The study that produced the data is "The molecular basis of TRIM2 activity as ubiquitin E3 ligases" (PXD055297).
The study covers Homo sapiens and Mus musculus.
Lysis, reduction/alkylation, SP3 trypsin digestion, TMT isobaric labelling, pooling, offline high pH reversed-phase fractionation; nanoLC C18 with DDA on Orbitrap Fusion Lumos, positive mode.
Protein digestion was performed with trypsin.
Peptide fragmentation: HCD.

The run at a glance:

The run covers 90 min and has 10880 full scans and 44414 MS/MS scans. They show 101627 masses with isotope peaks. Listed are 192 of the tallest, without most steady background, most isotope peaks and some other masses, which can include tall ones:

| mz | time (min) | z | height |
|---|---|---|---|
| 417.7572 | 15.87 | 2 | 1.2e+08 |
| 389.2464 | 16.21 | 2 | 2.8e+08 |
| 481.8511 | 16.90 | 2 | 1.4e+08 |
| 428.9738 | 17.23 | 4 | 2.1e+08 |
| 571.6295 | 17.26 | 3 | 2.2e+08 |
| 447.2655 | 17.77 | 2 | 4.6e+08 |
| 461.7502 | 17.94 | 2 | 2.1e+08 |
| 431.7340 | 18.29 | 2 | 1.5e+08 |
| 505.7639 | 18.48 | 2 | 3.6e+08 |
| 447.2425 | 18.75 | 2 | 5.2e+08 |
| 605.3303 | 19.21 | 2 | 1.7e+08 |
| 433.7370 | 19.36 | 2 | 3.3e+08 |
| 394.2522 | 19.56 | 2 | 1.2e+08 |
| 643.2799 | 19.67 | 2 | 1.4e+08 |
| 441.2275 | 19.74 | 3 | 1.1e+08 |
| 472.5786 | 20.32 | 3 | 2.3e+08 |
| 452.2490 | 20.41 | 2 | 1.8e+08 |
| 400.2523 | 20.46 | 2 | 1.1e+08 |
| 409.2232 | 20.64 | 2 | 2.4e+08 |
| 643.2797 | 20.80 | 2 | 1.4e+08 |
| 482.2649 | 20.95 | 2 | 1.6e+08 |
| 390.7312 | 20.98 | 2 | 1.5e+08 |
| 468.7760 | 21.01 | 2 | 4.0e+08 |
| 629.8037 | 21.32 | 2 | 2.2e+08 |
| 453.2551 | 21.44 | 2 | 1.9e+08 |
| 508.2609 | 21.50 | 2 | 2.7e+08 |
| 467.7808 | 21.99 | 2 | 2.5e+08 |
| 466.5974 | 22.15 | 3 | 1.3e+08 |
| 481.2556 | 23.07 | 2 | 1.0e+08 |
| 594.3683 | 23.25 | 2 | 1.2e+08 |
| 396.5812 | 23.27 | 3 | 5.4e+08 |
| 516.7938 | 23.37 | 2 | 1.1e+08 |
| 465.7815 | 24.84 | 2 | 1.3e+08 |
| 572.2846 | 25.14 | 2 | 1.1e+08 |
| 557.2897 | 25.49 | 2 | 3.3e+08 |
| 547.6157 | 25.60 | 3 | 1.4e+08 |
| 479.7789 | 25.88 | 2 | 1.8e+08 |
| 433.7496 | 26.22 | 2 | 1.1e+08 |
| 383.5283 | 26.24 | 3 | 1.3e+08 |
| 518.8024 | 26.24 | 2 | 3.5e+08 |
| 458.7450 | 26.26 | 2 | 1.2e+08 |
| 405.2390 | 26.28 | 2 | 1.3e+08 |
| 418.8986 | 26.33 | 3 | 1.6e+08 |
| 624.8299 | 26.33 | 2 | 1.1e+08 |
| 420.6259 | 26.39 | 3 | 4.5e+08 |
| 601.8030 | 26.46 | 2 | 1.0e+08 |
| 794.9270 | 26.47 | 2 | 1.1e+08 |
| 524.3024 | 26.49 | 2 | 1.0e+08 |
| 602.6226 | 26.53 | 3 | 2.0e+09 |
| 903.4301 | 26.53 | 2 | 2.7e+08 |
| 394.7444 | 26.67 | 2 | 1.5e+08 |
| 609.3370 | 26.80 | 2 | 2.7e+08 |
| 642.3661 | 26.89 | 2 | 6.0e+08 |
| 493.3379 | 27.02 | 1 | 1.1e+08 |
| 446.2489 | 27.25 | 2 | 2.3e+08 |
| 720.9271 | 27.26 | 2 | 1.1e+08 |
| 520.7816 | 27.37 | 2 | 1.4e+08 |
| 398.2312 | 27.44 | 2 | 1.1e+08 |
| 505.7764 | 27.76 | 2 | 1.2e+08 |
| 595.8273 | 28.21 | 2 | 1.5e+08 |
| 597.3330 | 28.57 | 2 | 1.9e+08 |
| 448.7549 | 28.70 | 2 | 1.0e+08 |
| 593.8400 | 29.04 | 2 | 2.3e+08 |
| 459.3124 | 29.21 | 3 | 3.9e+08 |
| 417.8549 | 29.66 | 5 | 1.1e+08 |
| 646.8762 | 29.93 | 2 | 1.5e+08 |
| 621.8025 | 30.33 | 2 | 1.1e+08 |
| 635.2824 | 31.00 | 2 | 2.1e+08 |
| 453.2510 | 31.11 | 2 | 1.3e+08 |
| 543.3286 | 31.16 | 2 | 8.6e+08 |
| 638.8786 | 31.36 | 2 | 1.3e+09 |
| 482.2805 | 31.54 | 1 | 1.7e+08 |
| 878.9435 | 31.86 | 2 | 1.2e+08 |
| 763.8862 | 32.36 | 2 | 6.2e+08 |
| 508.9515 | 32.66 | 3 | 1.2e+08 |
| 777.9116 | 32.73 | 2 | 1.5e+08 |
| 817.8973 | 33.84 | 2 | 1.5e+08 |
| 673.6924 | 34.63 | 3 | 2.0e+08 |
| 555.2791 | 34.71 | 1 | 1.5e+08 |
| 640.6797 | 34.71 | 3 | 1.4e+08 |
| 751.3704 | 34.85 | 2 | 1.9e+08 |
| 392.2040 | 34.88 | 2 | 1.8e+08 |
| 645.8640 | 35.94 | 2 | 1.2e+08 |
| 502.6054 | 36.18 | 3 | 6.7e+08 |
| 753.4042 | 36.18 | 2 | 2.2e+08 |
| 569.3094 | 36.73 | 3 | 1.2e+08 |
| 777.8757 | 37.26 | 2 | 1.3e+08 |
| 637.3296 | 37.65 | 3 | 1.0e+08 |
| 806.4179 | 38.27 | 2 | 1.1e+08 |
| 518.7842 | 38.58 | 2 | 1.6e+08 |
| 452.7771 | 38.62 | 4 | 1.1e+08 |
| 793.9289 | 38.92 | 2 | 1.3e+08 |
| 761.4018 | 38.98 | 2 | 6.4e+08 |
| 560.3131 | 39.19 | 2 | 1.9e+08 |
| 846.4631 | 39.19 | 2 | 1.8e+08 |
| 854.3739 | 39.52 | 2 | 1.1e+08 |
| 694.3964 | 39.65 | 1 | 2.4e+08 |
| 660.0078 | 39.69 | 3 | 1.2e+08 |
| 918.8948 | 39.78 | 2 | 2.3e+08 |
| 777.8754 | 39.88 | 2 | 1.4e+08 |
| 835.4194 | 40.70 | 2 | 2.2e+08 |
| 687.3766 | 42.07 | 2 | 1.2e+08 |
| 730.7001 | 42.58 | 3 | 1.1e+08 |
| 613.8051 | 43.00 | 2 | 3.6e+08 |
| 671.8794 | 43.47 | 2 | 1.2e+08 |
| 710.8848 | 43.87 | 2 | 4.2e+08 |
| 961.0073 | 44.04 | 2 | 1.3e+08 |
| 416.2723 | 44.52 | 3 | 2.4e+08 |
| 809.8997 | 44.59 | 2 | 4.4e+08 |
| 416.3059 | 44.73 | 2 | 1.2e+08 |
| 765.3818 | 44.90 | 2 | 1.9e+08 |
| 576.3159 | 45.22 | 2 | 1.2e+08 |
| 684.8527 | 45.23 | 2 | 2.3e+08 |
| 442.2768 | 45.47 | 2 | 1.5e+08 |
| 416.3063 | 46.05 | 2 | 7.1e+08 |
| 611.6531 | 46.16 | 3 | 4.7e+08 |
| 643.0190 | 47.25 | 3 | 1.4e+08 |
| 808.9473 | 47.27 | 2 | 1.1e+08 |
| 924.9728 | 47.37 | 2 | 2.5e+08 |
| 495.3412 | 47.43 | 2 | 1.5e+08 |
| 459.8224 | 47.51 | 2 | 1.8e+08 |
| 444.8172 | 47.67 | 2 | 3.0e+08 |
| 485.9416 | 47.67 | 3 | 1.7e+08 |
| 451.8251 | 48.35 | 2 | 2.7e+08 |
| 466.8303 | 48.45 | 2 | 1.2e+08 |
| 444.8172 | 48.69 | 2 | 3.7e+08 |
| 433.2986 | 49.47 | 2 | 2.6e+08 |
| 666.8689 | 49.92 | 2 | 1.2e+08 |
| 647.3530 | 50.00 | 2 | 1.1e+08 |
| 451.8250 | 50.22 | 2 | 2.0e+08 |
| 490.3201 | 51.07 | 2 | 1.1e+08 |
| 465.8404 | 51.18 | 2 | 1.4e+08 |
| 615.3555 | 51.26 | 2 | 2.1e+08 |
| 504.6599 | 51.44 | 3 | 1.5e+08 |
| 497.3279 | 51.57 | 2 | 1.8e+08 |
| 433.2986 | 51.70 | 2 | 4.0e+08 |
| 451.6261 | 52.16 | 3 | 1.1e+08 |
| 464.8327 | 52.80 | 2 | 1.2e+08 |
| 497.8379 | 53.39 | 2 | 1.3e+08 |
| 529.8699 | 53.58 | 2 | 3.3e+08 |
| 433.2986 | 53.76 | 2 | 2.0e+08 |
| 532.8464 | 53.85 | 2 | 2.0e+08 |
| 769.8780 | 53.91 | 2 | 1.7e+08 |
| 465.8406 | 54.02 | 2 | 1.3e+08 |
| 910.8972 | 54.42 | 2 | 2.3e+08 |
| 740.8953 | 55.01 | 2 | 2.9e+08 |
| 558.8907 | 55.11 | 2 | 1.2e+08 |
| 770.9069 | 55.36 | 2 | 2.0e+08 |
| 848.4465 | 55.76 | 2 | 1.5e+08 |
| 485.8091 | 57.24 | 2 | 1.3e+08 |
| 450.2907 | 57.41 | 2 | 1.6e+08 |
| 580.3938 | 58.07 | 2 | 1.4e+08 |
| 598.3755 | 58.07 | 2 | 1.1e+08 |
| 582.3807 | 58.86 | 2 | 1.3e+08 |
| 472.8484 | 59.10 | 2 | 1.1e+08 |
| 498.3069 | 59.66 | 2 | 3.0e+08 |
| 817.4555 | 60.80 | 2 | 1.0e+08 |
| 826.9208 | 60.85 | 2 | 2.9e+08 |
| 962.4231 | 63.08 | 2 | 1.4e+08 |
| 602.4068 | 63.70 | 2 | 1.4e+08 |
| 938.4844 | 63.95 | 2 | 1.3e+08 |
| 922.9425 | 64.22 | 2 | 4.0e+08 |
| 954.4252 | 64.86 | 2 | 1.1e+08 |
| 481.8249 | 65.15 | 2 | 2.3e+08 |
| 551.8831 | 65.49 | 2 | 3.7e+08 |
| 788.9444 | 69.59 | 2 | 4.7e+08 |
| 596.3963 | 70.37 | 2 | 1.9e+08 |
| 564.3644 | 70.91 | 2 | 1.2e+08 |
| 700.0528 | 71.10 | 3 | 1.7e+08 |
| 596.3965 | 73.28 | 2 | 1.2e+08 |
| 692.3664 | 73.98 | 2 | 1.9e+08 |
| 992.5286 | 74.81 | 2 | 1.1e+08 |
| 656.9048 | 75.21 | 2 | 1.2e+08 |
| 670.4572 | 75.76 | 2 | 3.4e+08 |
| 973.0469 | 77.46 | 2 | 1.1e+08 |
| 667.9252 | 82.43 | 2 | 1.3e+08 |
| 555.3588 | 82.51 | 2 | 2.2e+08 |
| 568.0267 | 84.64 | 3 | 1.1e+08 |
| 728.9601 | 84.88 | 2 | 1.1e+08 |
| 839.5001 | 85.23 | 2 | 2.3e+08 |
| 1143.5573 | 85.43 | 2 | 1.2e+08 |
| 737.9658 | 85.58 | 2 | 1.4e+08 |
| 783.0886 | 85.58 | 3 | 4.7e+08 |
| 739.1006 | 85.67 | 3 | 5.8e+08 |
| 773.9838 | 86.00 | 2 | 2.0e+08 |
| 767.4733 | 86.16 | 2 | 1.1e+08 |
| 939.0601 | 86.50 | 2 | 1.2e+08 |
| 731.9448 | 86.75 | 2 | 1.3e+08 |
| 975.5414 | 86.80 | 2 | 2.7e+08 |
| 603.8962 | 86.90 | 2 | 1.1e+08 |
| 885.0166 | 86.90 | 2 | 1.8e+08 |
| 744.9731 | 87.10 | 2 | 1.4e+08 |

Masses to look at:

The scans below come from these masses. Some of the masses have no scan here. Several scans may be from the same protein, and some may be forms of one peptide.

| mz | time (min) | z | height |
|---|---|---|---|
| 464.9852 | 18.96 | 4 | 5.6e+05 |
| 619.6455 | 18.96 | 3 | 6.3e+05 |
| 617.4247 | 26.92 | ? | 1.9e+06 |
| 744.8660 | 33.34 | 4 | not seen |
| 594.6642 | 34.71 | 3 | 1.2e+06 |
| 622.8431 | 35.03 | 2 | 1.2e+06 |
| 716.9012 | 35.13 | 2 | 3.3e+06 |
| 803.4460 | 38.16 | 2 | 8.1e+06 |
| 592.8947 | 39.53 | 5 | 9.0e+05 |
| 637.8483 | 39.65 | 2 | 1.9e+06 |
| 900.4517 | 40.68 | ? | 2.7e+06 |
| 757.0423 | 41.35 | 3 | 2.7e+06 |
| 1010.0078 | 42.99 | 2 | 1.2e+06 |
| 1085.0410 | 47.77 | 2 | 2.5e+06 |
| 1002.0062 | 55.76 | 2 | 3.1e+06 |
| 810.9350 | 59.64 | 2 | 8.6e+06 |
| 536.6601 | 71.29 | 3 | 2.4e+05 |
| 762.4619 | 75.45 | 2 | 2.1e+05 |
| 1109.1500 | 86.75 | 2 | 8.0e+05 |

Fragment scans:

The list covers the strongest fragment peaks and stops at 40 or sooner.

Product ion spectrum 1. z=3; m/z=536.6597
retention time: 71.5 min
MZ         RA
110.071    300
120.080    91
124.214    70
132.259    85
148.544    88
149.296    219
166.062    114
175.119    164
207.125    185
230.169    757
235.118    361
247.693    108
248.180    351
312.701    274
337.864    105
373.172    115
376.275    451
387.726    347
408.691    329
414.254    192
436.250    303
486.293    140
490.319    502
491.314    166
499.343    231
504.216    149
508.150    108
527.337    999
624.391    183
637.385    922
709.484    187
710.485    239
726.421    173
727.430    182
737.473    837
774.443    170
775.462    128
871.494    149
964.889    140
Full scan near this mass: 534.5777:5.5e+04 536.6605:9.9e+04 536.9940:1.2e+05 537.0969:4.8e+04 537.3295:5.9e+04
Best match: [+229.1629]-PSLPLPHFNK[+229.1629]
Posterior probability: 0.99
Annotation: 110.071 [immonium H], 120.080 [immonium F], 207.125 [int(PH-CO)], 230.169 [intact tag], 235.118 [int(PH)], 376.275 [y1], 387.726 [y4++], 414.254 [b2], 436.250 [y5++], 486.293 [b7++], 490.319 [y2], 499.343 [a3], 527.337 [b3], 624.391 [b4], 637.385 [y3], 737.473 [b5], 774.443 [y4], 871.494 [y5]

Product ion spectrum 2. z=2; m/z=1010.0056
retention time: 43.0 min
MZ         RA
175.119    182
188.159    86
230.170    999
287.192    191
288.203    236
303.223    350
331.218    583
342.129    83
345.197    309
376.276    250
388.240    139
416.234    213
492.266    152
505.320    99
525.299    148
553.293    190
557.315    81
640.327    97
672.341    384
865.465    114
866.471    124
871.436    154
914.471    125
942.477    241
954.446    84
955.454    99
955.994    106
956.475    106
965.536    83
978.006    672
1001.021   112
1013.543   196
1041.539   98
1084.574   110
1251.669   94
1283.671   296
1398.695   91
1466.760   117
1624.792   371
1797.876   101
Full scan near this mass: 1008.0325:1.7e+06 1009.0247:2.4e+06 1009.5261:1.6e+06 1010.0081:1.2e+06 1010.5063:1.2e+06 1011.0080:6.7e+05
Best match: [+229.1629]-TPEDAQAVM[+15.9949]NAQTEIR
Posterior probability: 0.99
Annotation: 175.119 [y1], 230.170 [intact tag], 288.203 [y2], 303.223 [a1], 331.218 [b1], 342.129 [int(PED)], 557.315 [b3], 672.341 [b4], 871.436 [b6], 914.471 [y8-CH4SO], 942.477 [b7], 978.006 [p-CH4SO++], 1013.543 [a8], 1041.539 [b8], 1084.574 [y10-CH4SO], 1283.671 [y12-CH4SO], 1398.695 [y13-CH4SO], 1624.792 [y15-CH4SO]

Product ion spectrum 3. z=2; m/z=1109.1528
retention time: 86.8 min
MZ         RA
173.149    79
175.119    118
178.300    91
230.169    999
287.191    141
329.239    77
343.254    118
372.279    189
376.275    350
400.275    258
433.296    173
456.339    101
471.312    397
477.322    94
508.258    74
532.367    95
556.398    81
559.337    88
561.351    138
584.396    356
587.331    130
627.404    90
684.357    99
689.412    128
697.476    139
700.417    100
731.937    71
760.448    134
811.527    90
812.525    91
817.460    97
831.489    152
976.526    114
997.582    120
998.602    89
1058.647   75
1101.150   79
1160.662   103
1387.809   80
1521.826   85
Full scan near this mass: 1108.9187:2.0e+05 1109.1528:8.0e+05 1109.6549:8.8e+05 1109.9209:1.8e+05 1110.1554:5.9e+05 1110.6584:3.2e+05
Best match: [+229.1629]-GLALLNGEYLLAAQQGK[+229.1629]
Posterior probability: 0.99
Annotation: 230.169 [intact tag], 287.191 [b1], 372.279 [a2], 376.275 [y1], 400.275 [b2], 433.296 [y2], 471.312 [b3], 556.398 [a4], 561.351 [y3], 584.396 [b4], 689.412 [y4], 697.476 [b5], 760.448 [y5], 811.527 [b6], 812.525 [b6 iso1], 817.460 [y13++], 831.489 [y6], 997.582 [b8], 1160.662 [b9]

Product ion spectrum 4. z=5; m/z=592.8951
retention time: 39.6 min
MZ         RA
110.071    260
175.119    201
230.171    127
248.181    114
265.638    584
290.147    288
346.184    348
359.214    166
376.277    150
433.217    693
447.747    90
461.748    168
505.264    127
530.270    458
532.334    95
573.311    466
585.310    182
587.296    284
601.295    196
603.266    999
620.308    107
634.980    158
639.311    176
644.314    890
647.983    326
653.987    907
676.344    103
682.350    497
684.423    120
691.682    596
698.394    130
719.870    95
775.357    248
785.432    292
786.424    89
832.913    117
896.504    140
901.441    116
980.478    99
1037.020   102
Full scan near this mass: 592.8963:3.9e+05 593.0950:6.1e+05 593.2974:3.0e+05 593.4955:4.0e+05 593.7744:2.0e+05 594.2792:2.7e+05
Best match: [+229.1629]-EPELSHSGSERPEHTGLLMGGPSGGGR
Posterior probability: 0.99
Annotation: 110.071 [immonium H], 175.119 [y1], 230.171 [intact tag], 265.638 [y6++], 346.184 [y4], 359.214 [b1], 433.217 [y5], 461.748 [b6++], 505.264 [b7++], 530.270 [y6], 585.310 [b3], 587.296 [y7], 601.295 [b14+++], 634.980 [b15+++], 644.314 [y8], 653.987 [b16+++], 691.682 [b17+++], 698.394 [b4], 719.870 [b11++], 775.357 [y9], 785.432 [b5], 832.913 [b13++], 901.441 [b14++], 980.478 [b16++], 1037.020 [b17++]

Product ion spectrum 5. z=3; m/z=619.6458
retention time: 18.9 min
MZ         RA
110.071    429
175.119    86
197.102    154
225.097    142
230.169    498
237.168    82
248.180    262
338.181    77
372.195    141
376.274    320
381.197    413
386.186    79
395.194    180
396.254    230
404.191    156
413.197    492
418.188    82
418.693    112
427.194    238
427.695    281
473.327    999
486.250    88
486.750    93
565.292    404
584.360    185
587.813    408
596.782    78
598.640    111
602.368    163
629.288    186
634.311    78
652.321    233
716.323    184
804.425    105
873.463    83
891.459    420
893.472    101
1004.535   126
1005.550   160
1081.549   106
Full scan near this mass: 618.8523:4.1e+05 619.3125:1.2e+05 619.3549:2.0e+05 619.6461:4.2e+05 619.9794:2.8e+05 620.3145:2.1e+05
Best match: [+229.1629]-M[+15.9949]HDSHLSSDEPK[+229.1629]
Posterior probability: 0.99
Annotation: 110.071 [immonium H], 197.102 [int(SH-CO)], 225.097 [int(SH)], 230.169 [intact tag], 237.168 [y2++], 338.181 [int(SHL)], 376.274 [y1], 418.188 [b5-H2O++], 427.194 [b5++], 473.327 [y2], 565.292 [b3-CH4SO], 584.360 [y3-H2O], 602.368 [y3], 629.288 [b3], 652.321 [b4-CH4SO], 716.323 [b4], 804.425 [y5], 891.459 [y6], 1004.535 [y7]

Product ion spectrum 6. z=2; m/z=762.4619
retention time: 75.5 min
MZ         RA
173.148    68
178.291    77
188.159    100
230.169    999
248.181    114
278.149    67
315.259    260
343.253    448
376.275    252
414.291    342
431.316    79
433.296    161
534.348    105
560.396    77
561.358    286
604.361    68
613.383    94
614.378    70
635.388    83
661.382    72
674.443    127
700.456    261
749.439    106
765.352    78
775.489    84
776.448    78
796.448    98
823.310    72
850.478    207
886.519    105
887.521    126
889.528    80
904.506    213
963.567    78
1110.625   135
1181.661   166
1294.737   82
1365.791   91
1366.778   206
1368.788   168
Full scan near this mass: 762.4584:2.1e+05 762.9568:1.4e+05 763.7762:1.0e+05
Best match: [+229.1629]-LAFLTNTTGK[+229.1629]
Posterior probability: 0.99
Annotation: 230.169 [intact tag], 315.259 [a1], 343.253 [b1], 376.275 [y1], 414.291 [b2], 433.296 [y2], 534.348 [y3], 561.358 [b3], 635.388 [y4], 674.443 [b4], 749.439 [y5], 775.489 [b5], 850.478 [y6], 889.528 [b6], 963.567 [y7], 1110.625 [y8], 1181.661 [y9]

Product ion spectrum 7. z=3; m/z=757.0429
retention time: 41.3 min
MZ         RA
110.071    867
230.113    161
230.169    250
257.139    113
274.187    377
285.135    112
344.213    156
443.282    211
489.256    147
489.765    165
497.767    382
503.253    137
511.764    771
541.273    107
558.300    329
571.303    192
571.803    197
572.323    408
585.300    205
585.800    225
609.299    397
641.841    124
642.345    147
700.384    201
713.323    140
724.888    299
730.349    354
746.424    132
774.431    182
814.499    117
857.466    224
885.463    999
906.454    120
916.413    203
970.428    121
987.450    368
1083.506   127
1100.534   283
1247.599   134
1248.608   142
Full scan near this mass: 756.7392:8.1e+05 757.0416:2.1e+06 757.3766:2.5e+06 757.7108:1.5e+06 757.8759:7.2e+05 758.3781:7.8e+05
Best match: [+229.1629]-NVEQGQHFLAADGDATRPN
Posterior probability: 0.99
Annotation: 110.071 [immonium H], 230.113 [y2], 230.169 [intact tag], 257.139 [int(HF-CO)], 285.135 [int(HF)], 344.213 [b1], 443.282 [b2], 503.253 [b7-NH3++], 511.764 [b7++], 541.273 [y5-NH3], 558.300 [y5], 572.323 [b3], 585.300 [b8++], 585.800 [b8++ iso1], 641.841 [b9++], 642.345 [b9++ iso1], 700.384 [b4], 713.323 [y7-NH3], 730.349 [y7], 857.466 [a6], 885.463 [b6], 916.413 [y9], 970.428 [y10-NH3], 987.450 [y10], 1083.506 [y11-NH3], 1100.534 [y11], 1247.599 [y12], 1248.608 [y12 iso1]

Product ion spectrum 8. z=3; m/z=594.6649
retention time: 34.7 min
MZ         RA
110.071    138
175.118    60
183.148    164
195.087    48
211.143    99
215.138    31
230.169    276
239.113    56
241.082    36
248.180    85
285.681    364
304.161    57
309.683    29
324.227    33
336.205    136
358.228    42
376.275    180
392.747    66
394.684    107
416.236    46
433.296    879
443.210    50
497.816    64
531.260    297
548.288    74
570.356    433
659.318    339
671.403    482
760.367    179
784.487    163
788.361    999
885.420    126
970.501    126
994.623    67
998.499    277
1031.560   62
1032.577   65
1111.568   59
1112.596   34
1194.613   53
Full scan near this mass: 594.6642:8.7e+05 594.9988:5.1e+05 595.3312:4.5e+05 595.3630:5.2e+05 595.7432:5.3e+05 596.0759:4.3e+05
Best match: [+229.1629]-GEDQEPIITHGK[+229.1629]
Posterior probability: 0.99
Annotation: 110.071 [immonium H], 183.148 [int(PI-CO)], 195.087 [int(HG)], 211.143 [int(PI)], 215.138 [int(IT)], 230.169 [intact tag], 239.113 [int(TH)], 285.681 [y3++], 324.227 [int(PII)], 336.205 [y4++], 376.275 [y1], 392.747 [y5++], 416.236 [b2], 433.296 [y2], 497.816 [y7++], 531.260 [b3], 570.356 [y3], 659.318 [b4], 671.403 [y4], 760.367 [a5], 784.487 [y5], 788.361 [b5], 885.420 [b6], 970.501 [a7], 994.623 [y7], 998.499 [b7], 1194.613 [b9-H2O]

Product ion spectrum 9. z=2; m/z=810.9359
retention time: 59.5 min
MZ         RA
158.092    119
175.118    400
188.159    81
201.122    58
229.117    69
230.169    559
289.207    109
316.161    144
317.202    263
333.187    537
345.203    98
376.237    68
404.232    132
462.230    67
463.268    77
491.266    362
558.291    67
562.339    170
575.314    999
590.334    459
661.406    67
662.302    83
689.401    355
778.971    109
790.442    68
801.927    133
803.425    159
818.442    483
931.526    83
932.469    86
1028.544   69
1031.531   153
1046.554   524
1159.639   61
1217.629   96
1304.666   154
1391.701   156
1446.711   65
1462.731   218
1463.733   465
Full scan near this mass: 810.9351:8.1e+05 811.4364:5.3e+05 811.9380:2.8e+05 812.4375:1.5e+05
Best match: [+229.1629]-SSSVVELDLEGTR
Posterior probability: 0.99
Annotation: 158.092 [y1-NH3], 175.118 [y1], 201.122 [int(VE-CO)], 229.117 [int(VE)], 230.169 [intact tag], 289.207 [a1], 316.161 [y3-NH3], 317.202 [b1], 333.187 [y3], 376.237 [a2], 404.232 [b2], 462.230 [y4], 463.268 [a3], 491.266 [b3], 558.291 [y5-NH3], 562.339 [a4], 575.314 [y5], 590.334 [b4], 661.406 [a5], 689.401 [b5], 801.927 [p-H2O++], 803.425 [y7], 818.442 [b6], 931.526 [b7], 932.469 [y8], 1028.544 [b8-H2O], 1031.531 [y9], 1046.554 [b8], 1159.639 [b9], 1217.629 [y11], 1304.666 [y12]

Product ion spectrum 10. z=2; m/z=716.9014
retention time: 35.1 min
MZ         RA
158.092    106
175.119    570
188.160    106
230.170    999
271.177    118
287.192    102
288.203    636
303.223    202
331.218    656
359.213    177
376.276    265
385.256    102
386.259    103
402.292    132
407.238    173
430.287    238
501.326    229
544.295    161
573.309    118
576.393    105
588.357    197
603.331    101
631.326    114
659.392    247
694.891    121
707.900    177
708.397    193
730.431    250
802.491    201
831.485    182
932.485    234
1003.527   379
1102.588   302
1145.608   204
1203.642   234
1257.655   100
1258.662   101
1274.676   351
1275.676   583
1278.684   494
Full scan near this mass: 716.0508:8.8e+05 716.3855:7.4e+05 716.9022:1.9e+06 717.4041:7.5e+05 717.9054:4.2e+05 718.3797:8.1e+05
Best match: [+229.1629]-TVASAATANEIR
Posterior probability: 0.99
Annotation: 158.092 [y1-NH3], 175.119 [y1], 230.170 [intact tag], 271.177 [y2-NH3], 288.203 [y2], 303.223 [a1], 331.218 [b1], 402.292 [a2], 430.287 [b2], 501.326 [b3], 588.357 [b4], 659.392 [b5], 707.900 [p-H2O++], 708.397 [p-NH3++], 730.431 [b6], 831.485 [b7], 932.485 [y9], 1003.527 [y10], 1102.588 [y11], 1145.608 [b10]

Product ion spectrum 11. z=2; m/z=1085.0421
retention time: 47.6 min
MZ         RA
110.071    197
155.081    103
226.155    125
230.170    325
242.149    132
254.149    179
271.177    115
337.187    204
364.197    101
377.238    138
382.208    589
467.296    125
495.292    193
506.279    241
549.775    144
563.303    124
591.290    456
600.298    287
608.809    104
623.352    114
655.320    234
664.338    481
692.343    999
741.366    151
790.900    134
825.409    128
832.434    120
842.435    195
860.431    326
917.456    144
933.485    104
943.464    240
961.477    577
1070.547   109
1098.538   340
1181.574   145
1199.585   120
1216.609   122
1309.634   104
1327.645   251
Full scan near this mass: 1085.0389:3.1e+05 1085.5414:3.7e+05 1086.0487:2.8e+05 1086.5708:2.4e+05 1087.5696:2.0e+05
Best match: [+229.1629]-FEGEPATHTQPGVQLQSN
Posterior probability: 0.99
Annotation: 110.071 [immonium H], 155.081 [int(PG)], 230.170 [intact tag], 242.149 [int(QL)], 254.149 [int(PGV)], 377.238 [b1], 382.208 [int(QPGV)], 495.292 [int(PGVQL)], 506.279 [b2], 563.303 [b3], 591.290 [b9-H2O++], 600.298 [b9++], 623.352 [int(PGVQLQ)], 655.320 [y12++], 692.343 [b4], 741.366 [b12++], 790.900 [b13++], 825.409 [y8-NH3], 832.434 [a6], 842.435 [y8], 860.431 [b6], 933.485 [a7], 943.464 [b7-H2O], 961.477 [b7], 1070.547 [a8], 1098.538 [b8], 1181.574 [b9-H2O], 1199.585 [b9], 1309.634 [y12], 1327.645 [b10]

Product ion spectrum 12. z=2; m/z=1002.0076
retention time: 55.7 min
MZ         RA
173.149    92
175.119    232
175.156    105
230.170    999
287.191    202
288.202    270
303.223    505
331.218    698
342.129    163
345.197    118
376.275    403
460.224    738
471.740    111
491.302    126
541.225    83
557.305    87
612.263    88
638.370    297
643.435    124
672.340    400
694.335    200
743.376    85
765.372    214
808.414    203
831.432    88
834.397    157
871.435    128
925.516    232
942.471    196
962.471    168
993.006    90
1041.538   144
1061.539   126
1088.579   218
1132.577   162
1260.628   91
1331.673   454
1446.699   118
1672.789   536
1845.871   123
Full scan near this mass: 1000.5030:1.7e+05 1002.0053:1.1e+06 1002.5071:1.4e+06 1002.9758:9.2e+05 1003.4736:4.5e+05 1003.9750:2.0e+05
Relative to scan 2, the neutral mass is about 16.00 Da lighter. Shared peaks include that scan's b1, b4, b6, b7, b8, y1 and y2.
Best match: [+229.1629]-TPEDAQAVMNAQTEIR
Posterior probability: 0.99
Annotation: 175.119 [y1], 230.170 [intact tag], 288.202 [y2], 303.223 [a1], 331.218 [b1], 342.129 [int(PED)], 541.225 [int(PEDAQ)], 612.263 [int(PEDAQA)], 672.340 [b4], 743.376 [b5], 831.432 [y7], 871.435 [b6], 942.471 [b7], 962.471 [y8], 993.006 [p-H2O++], 1041.538 [b8], 1061.539 [y9], 1132.577 [y10], 1260.628 [y11], 1331.673 [y12], 1446.699 [y13], 1672.789 [y15]

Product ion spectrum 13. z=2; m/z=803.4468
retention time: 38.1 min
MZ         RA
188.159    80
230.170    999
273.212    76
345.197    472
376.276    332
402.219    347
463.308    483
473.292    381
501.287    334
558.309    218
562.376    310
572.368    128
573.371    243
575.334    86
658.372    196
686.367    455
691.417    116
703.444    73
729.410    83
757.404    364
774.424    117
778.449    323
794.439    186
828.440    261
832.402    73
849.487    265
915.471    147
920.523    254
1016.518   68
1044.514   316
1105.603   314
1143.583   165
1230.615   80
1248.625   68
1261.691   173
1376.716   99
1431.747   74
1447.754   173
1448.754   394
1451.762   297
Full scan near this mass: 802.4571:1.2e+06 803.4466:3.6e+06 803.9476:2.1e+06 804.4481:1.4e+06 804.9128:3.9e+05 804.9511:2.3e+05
Best match: [+229.1629]-DGVGQAASEVSK[+229.1629]
Posterior probability: 0.99
Annotation: 230.170 [intact tag], 345.197 [b1], 376.276 [y1], 402.219 [b2], 463.308 [y2], 473.292 [a3], 501.287 [b3], 558.309 [b4], 562.376 [y3], 658.372 [a5], 686.367 [b5], 691.417 [y4], 729.410 [a6], 757.404 [b6], 778.449 [y5], 794.439 [p-H2O++], 828.440 [b7], 849.487 [y6], 915.471 [b8], 920.523 [y7], 1016.518 [a9], 1044.514 [b9], 1105.603 [y9], 1143.583 [b10], 1230.615 [b11], 1261.691 [y11]

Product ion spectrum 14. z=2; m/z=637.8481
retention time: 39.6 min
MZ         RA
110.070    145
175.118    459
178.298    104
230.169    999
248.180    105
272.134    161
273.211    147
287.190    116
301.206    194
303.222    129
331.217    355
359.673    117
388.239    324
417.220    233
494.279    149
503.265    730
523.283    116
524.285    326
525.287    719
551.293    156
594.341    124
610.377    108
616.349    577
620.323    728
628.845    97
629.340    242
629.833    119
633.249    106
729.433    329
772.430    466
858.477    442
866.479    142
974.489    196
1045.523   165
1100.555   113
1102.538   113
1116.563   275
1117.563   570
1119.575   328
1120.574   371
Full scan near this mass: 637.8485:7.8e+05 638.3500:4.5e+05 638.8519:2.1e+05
Best match: [+229.1629]-ASDLLEQNR
Posterior probability: 0.99
Annotation: 175.118 [y1], 230.169 [intact tag], 272.134 [y2-NH3], 273.211 [a1], 301.206 [b1], 388.239 [b2], 417.220 [y3], 503.265 [b3], 616.349 [b4], 628.845 [p-H2O++], 629.340 [p-NH3++], 729.433 [b5], 772.430 [y6], 858.477 [b6], 974.489 [y8]

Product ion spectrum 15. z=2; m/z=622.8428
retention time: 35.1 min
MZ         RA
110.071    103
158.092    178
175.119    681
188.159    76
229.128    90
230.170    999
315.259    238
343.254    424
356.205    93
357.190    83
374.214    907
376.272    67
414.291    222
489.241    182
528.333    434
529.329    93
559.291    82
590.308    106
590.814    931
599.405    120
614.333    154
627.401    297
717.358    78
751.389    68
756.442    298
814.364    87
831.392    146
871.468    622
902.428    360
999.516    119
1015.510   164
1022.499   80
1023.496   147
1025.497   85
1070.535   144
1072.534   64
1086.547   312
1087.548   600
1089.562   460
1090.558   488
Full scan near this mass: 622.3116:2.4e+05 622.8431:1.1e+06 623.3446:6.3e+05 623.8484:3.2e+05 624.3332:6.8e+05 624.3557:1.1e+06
Best match: [+229.1629]-LANVEDQAR
Posterior probability: 0.99
Annotation: 158.092 [y1-NH3], 175.119 [y1], 229.128 [y2-NH3], 230.170 [intact tag], 315.259 [a1], 343.254 [b1], 356.205 [y3-H2O], 357.190 [y3-NH3], 374.214 [y3], 414.291 [b2], 489.241 [y4], 528.333 [b3], 599.405 [a4], 614.333 [p-NH3++], 627.401 [b4], 717.358 [y6], 756.442 [b5], 814.364 [y7-NH3], 831.392 [y7], 871.468 [b6], 902.428 [y8]

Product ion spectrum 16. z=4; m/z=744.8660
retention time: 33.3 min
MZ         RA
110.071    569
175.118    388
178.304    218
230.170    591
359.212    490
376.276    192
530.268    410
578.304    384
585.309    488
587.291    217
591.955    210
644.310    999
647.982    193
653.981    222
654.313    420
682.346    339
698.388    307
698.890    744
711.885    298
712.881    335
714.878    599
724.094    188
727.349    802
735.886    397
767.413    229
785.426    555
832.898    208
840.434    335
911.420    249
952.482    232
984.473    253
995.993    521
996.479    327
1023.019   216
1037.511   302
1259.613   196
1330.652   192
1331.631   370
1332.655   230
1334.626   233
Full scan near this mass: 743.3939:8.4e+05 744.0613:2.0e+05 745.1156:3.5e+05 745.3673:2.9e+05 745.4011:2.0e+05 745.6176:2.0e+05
Against scan 4, this peptide measures about 16.00 Da heavier. The peaks in common include that scan's b4, b5, b13++, b16+++, y1, y6, y7 and y8.
Best match: [+229.1629]-EPELSHSGSERPEHTGLLM[+15.9949]GGPSGGGR
Posterior probability: 0.90
Annotation: 110.071 [immonium H], 175.118 [y1], 230.170 [intact tag], 359.212 [b1], 530.268 [y6], 585.309 [b3], 587.291 [y7], 644.310 [y8], 653.981 [b16+++], 654.313 [b16+++ iso1], 698.388 [b4], 727.349 [y9-CH4SO], 767.413 [b5-H2O], 785.426 [b5], 832.898 [b13++], 840.434 [y10-CH4SO], 984.473 [y20++]

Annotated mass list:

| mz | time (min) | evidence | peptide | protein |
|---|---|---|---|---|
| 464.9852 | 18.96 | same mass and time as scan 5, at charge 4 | [+229.1629]-M[+15.9949]HDSHLSSDEPK[+229.1629] | Slc1a2 |
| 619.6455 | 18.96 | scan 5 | [+229.1629]-M[+15.9949]HDSHLSSDEPK[+229.1629] | Slc1a2 |
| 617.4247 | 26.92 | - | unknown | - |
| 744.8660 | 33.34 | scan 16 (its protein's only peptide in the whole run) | [+229.1629]-EPELSHSGSERPEHTGLLM[+15.9949]GGPSGGGR | Bcam (rests on one peptide) |
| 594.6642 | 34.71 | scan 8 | [+229.1629]-GEDQEPIITHGK[+229.1629] | Plcb4 |
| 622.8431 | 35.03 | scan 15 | [+229.1629]-LANVEDQAR | Abt1 |
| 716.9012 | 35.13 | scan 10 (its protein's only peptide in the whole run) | [+229.1629]-TVASAATANEIR | Reps1 (rests on one peptide) |
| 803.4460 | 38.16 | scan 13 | [+229.1629]-DGVGQAASEVSK[+229.1629] | Larp7 |
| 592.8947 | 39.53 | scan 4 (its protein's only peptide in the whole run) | [+229.1629]-EPELSHSGSERPEHTGLLMGGPSGGGR | Bcam (rests on one peptide) |
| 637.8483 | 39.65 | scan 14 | [+229.1629]-ASDLLEQNR | Mprip |
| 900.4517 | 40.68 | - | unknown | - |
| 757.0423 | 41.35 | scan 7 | [+229.1629]-NVEQGQHFLAADGDATRPN | Abt1 |
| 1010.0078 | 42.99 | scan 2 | [+229.1629]-TPEDAQAVM[+15.9949]NAQTEIR | Larp7 |
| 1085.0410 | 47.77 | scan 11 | [+229.1629]-FEGEPATHTQPGVQLQSN | Septin6 |
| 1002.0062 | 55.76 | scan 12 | [+229.1629]-TPEDAQAVMNAQTEIR | Larp7 |
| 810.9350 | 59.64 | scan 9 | [+229.1629]-SSSVVELDLEGTR | Larp7 |
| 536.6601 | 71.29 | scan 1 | [+229.1629]-PSLPLPHFNK[+229.1629] | Wdr18 |
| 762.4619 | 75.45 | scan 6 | [+229.1629]-LAFLTNTTGK[+229.1629] | Plcb4 |
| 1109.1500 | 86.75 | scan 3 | [+229.1629]-GLALLNGEYLLAAQQGK[+229.1629] | Wdr18 |

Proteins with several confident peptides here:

- Scans 1 and 3: 2 peptides of WD repeat-containing protein 18 (Wdr18, Q4VBE8). These scans cover residues 43-59 and 332-341 of its 431 residues.
- Scans 2, 9, 12 and 13: 3 peptides of La-related protein 7 (Larp7, Q05CL8). These scans cover residues 90-102, 314-325 and 487-502 of its 570 residues.
- Scans 6 and 8: 2 peptides of 1-phosphatidylinositol 4,5-bisphosphate phosphodiesterase (Plcb4, Q91UZ1). These scans cover residues 154-163 and 366-377 of its 1175 residues.
- Scans 7 and 15: 2 peptides of Activator of basal transcription 1 (Abt1, Q9QYL7). These scans cover residues 191-209 and 239-247 of its 269 residues.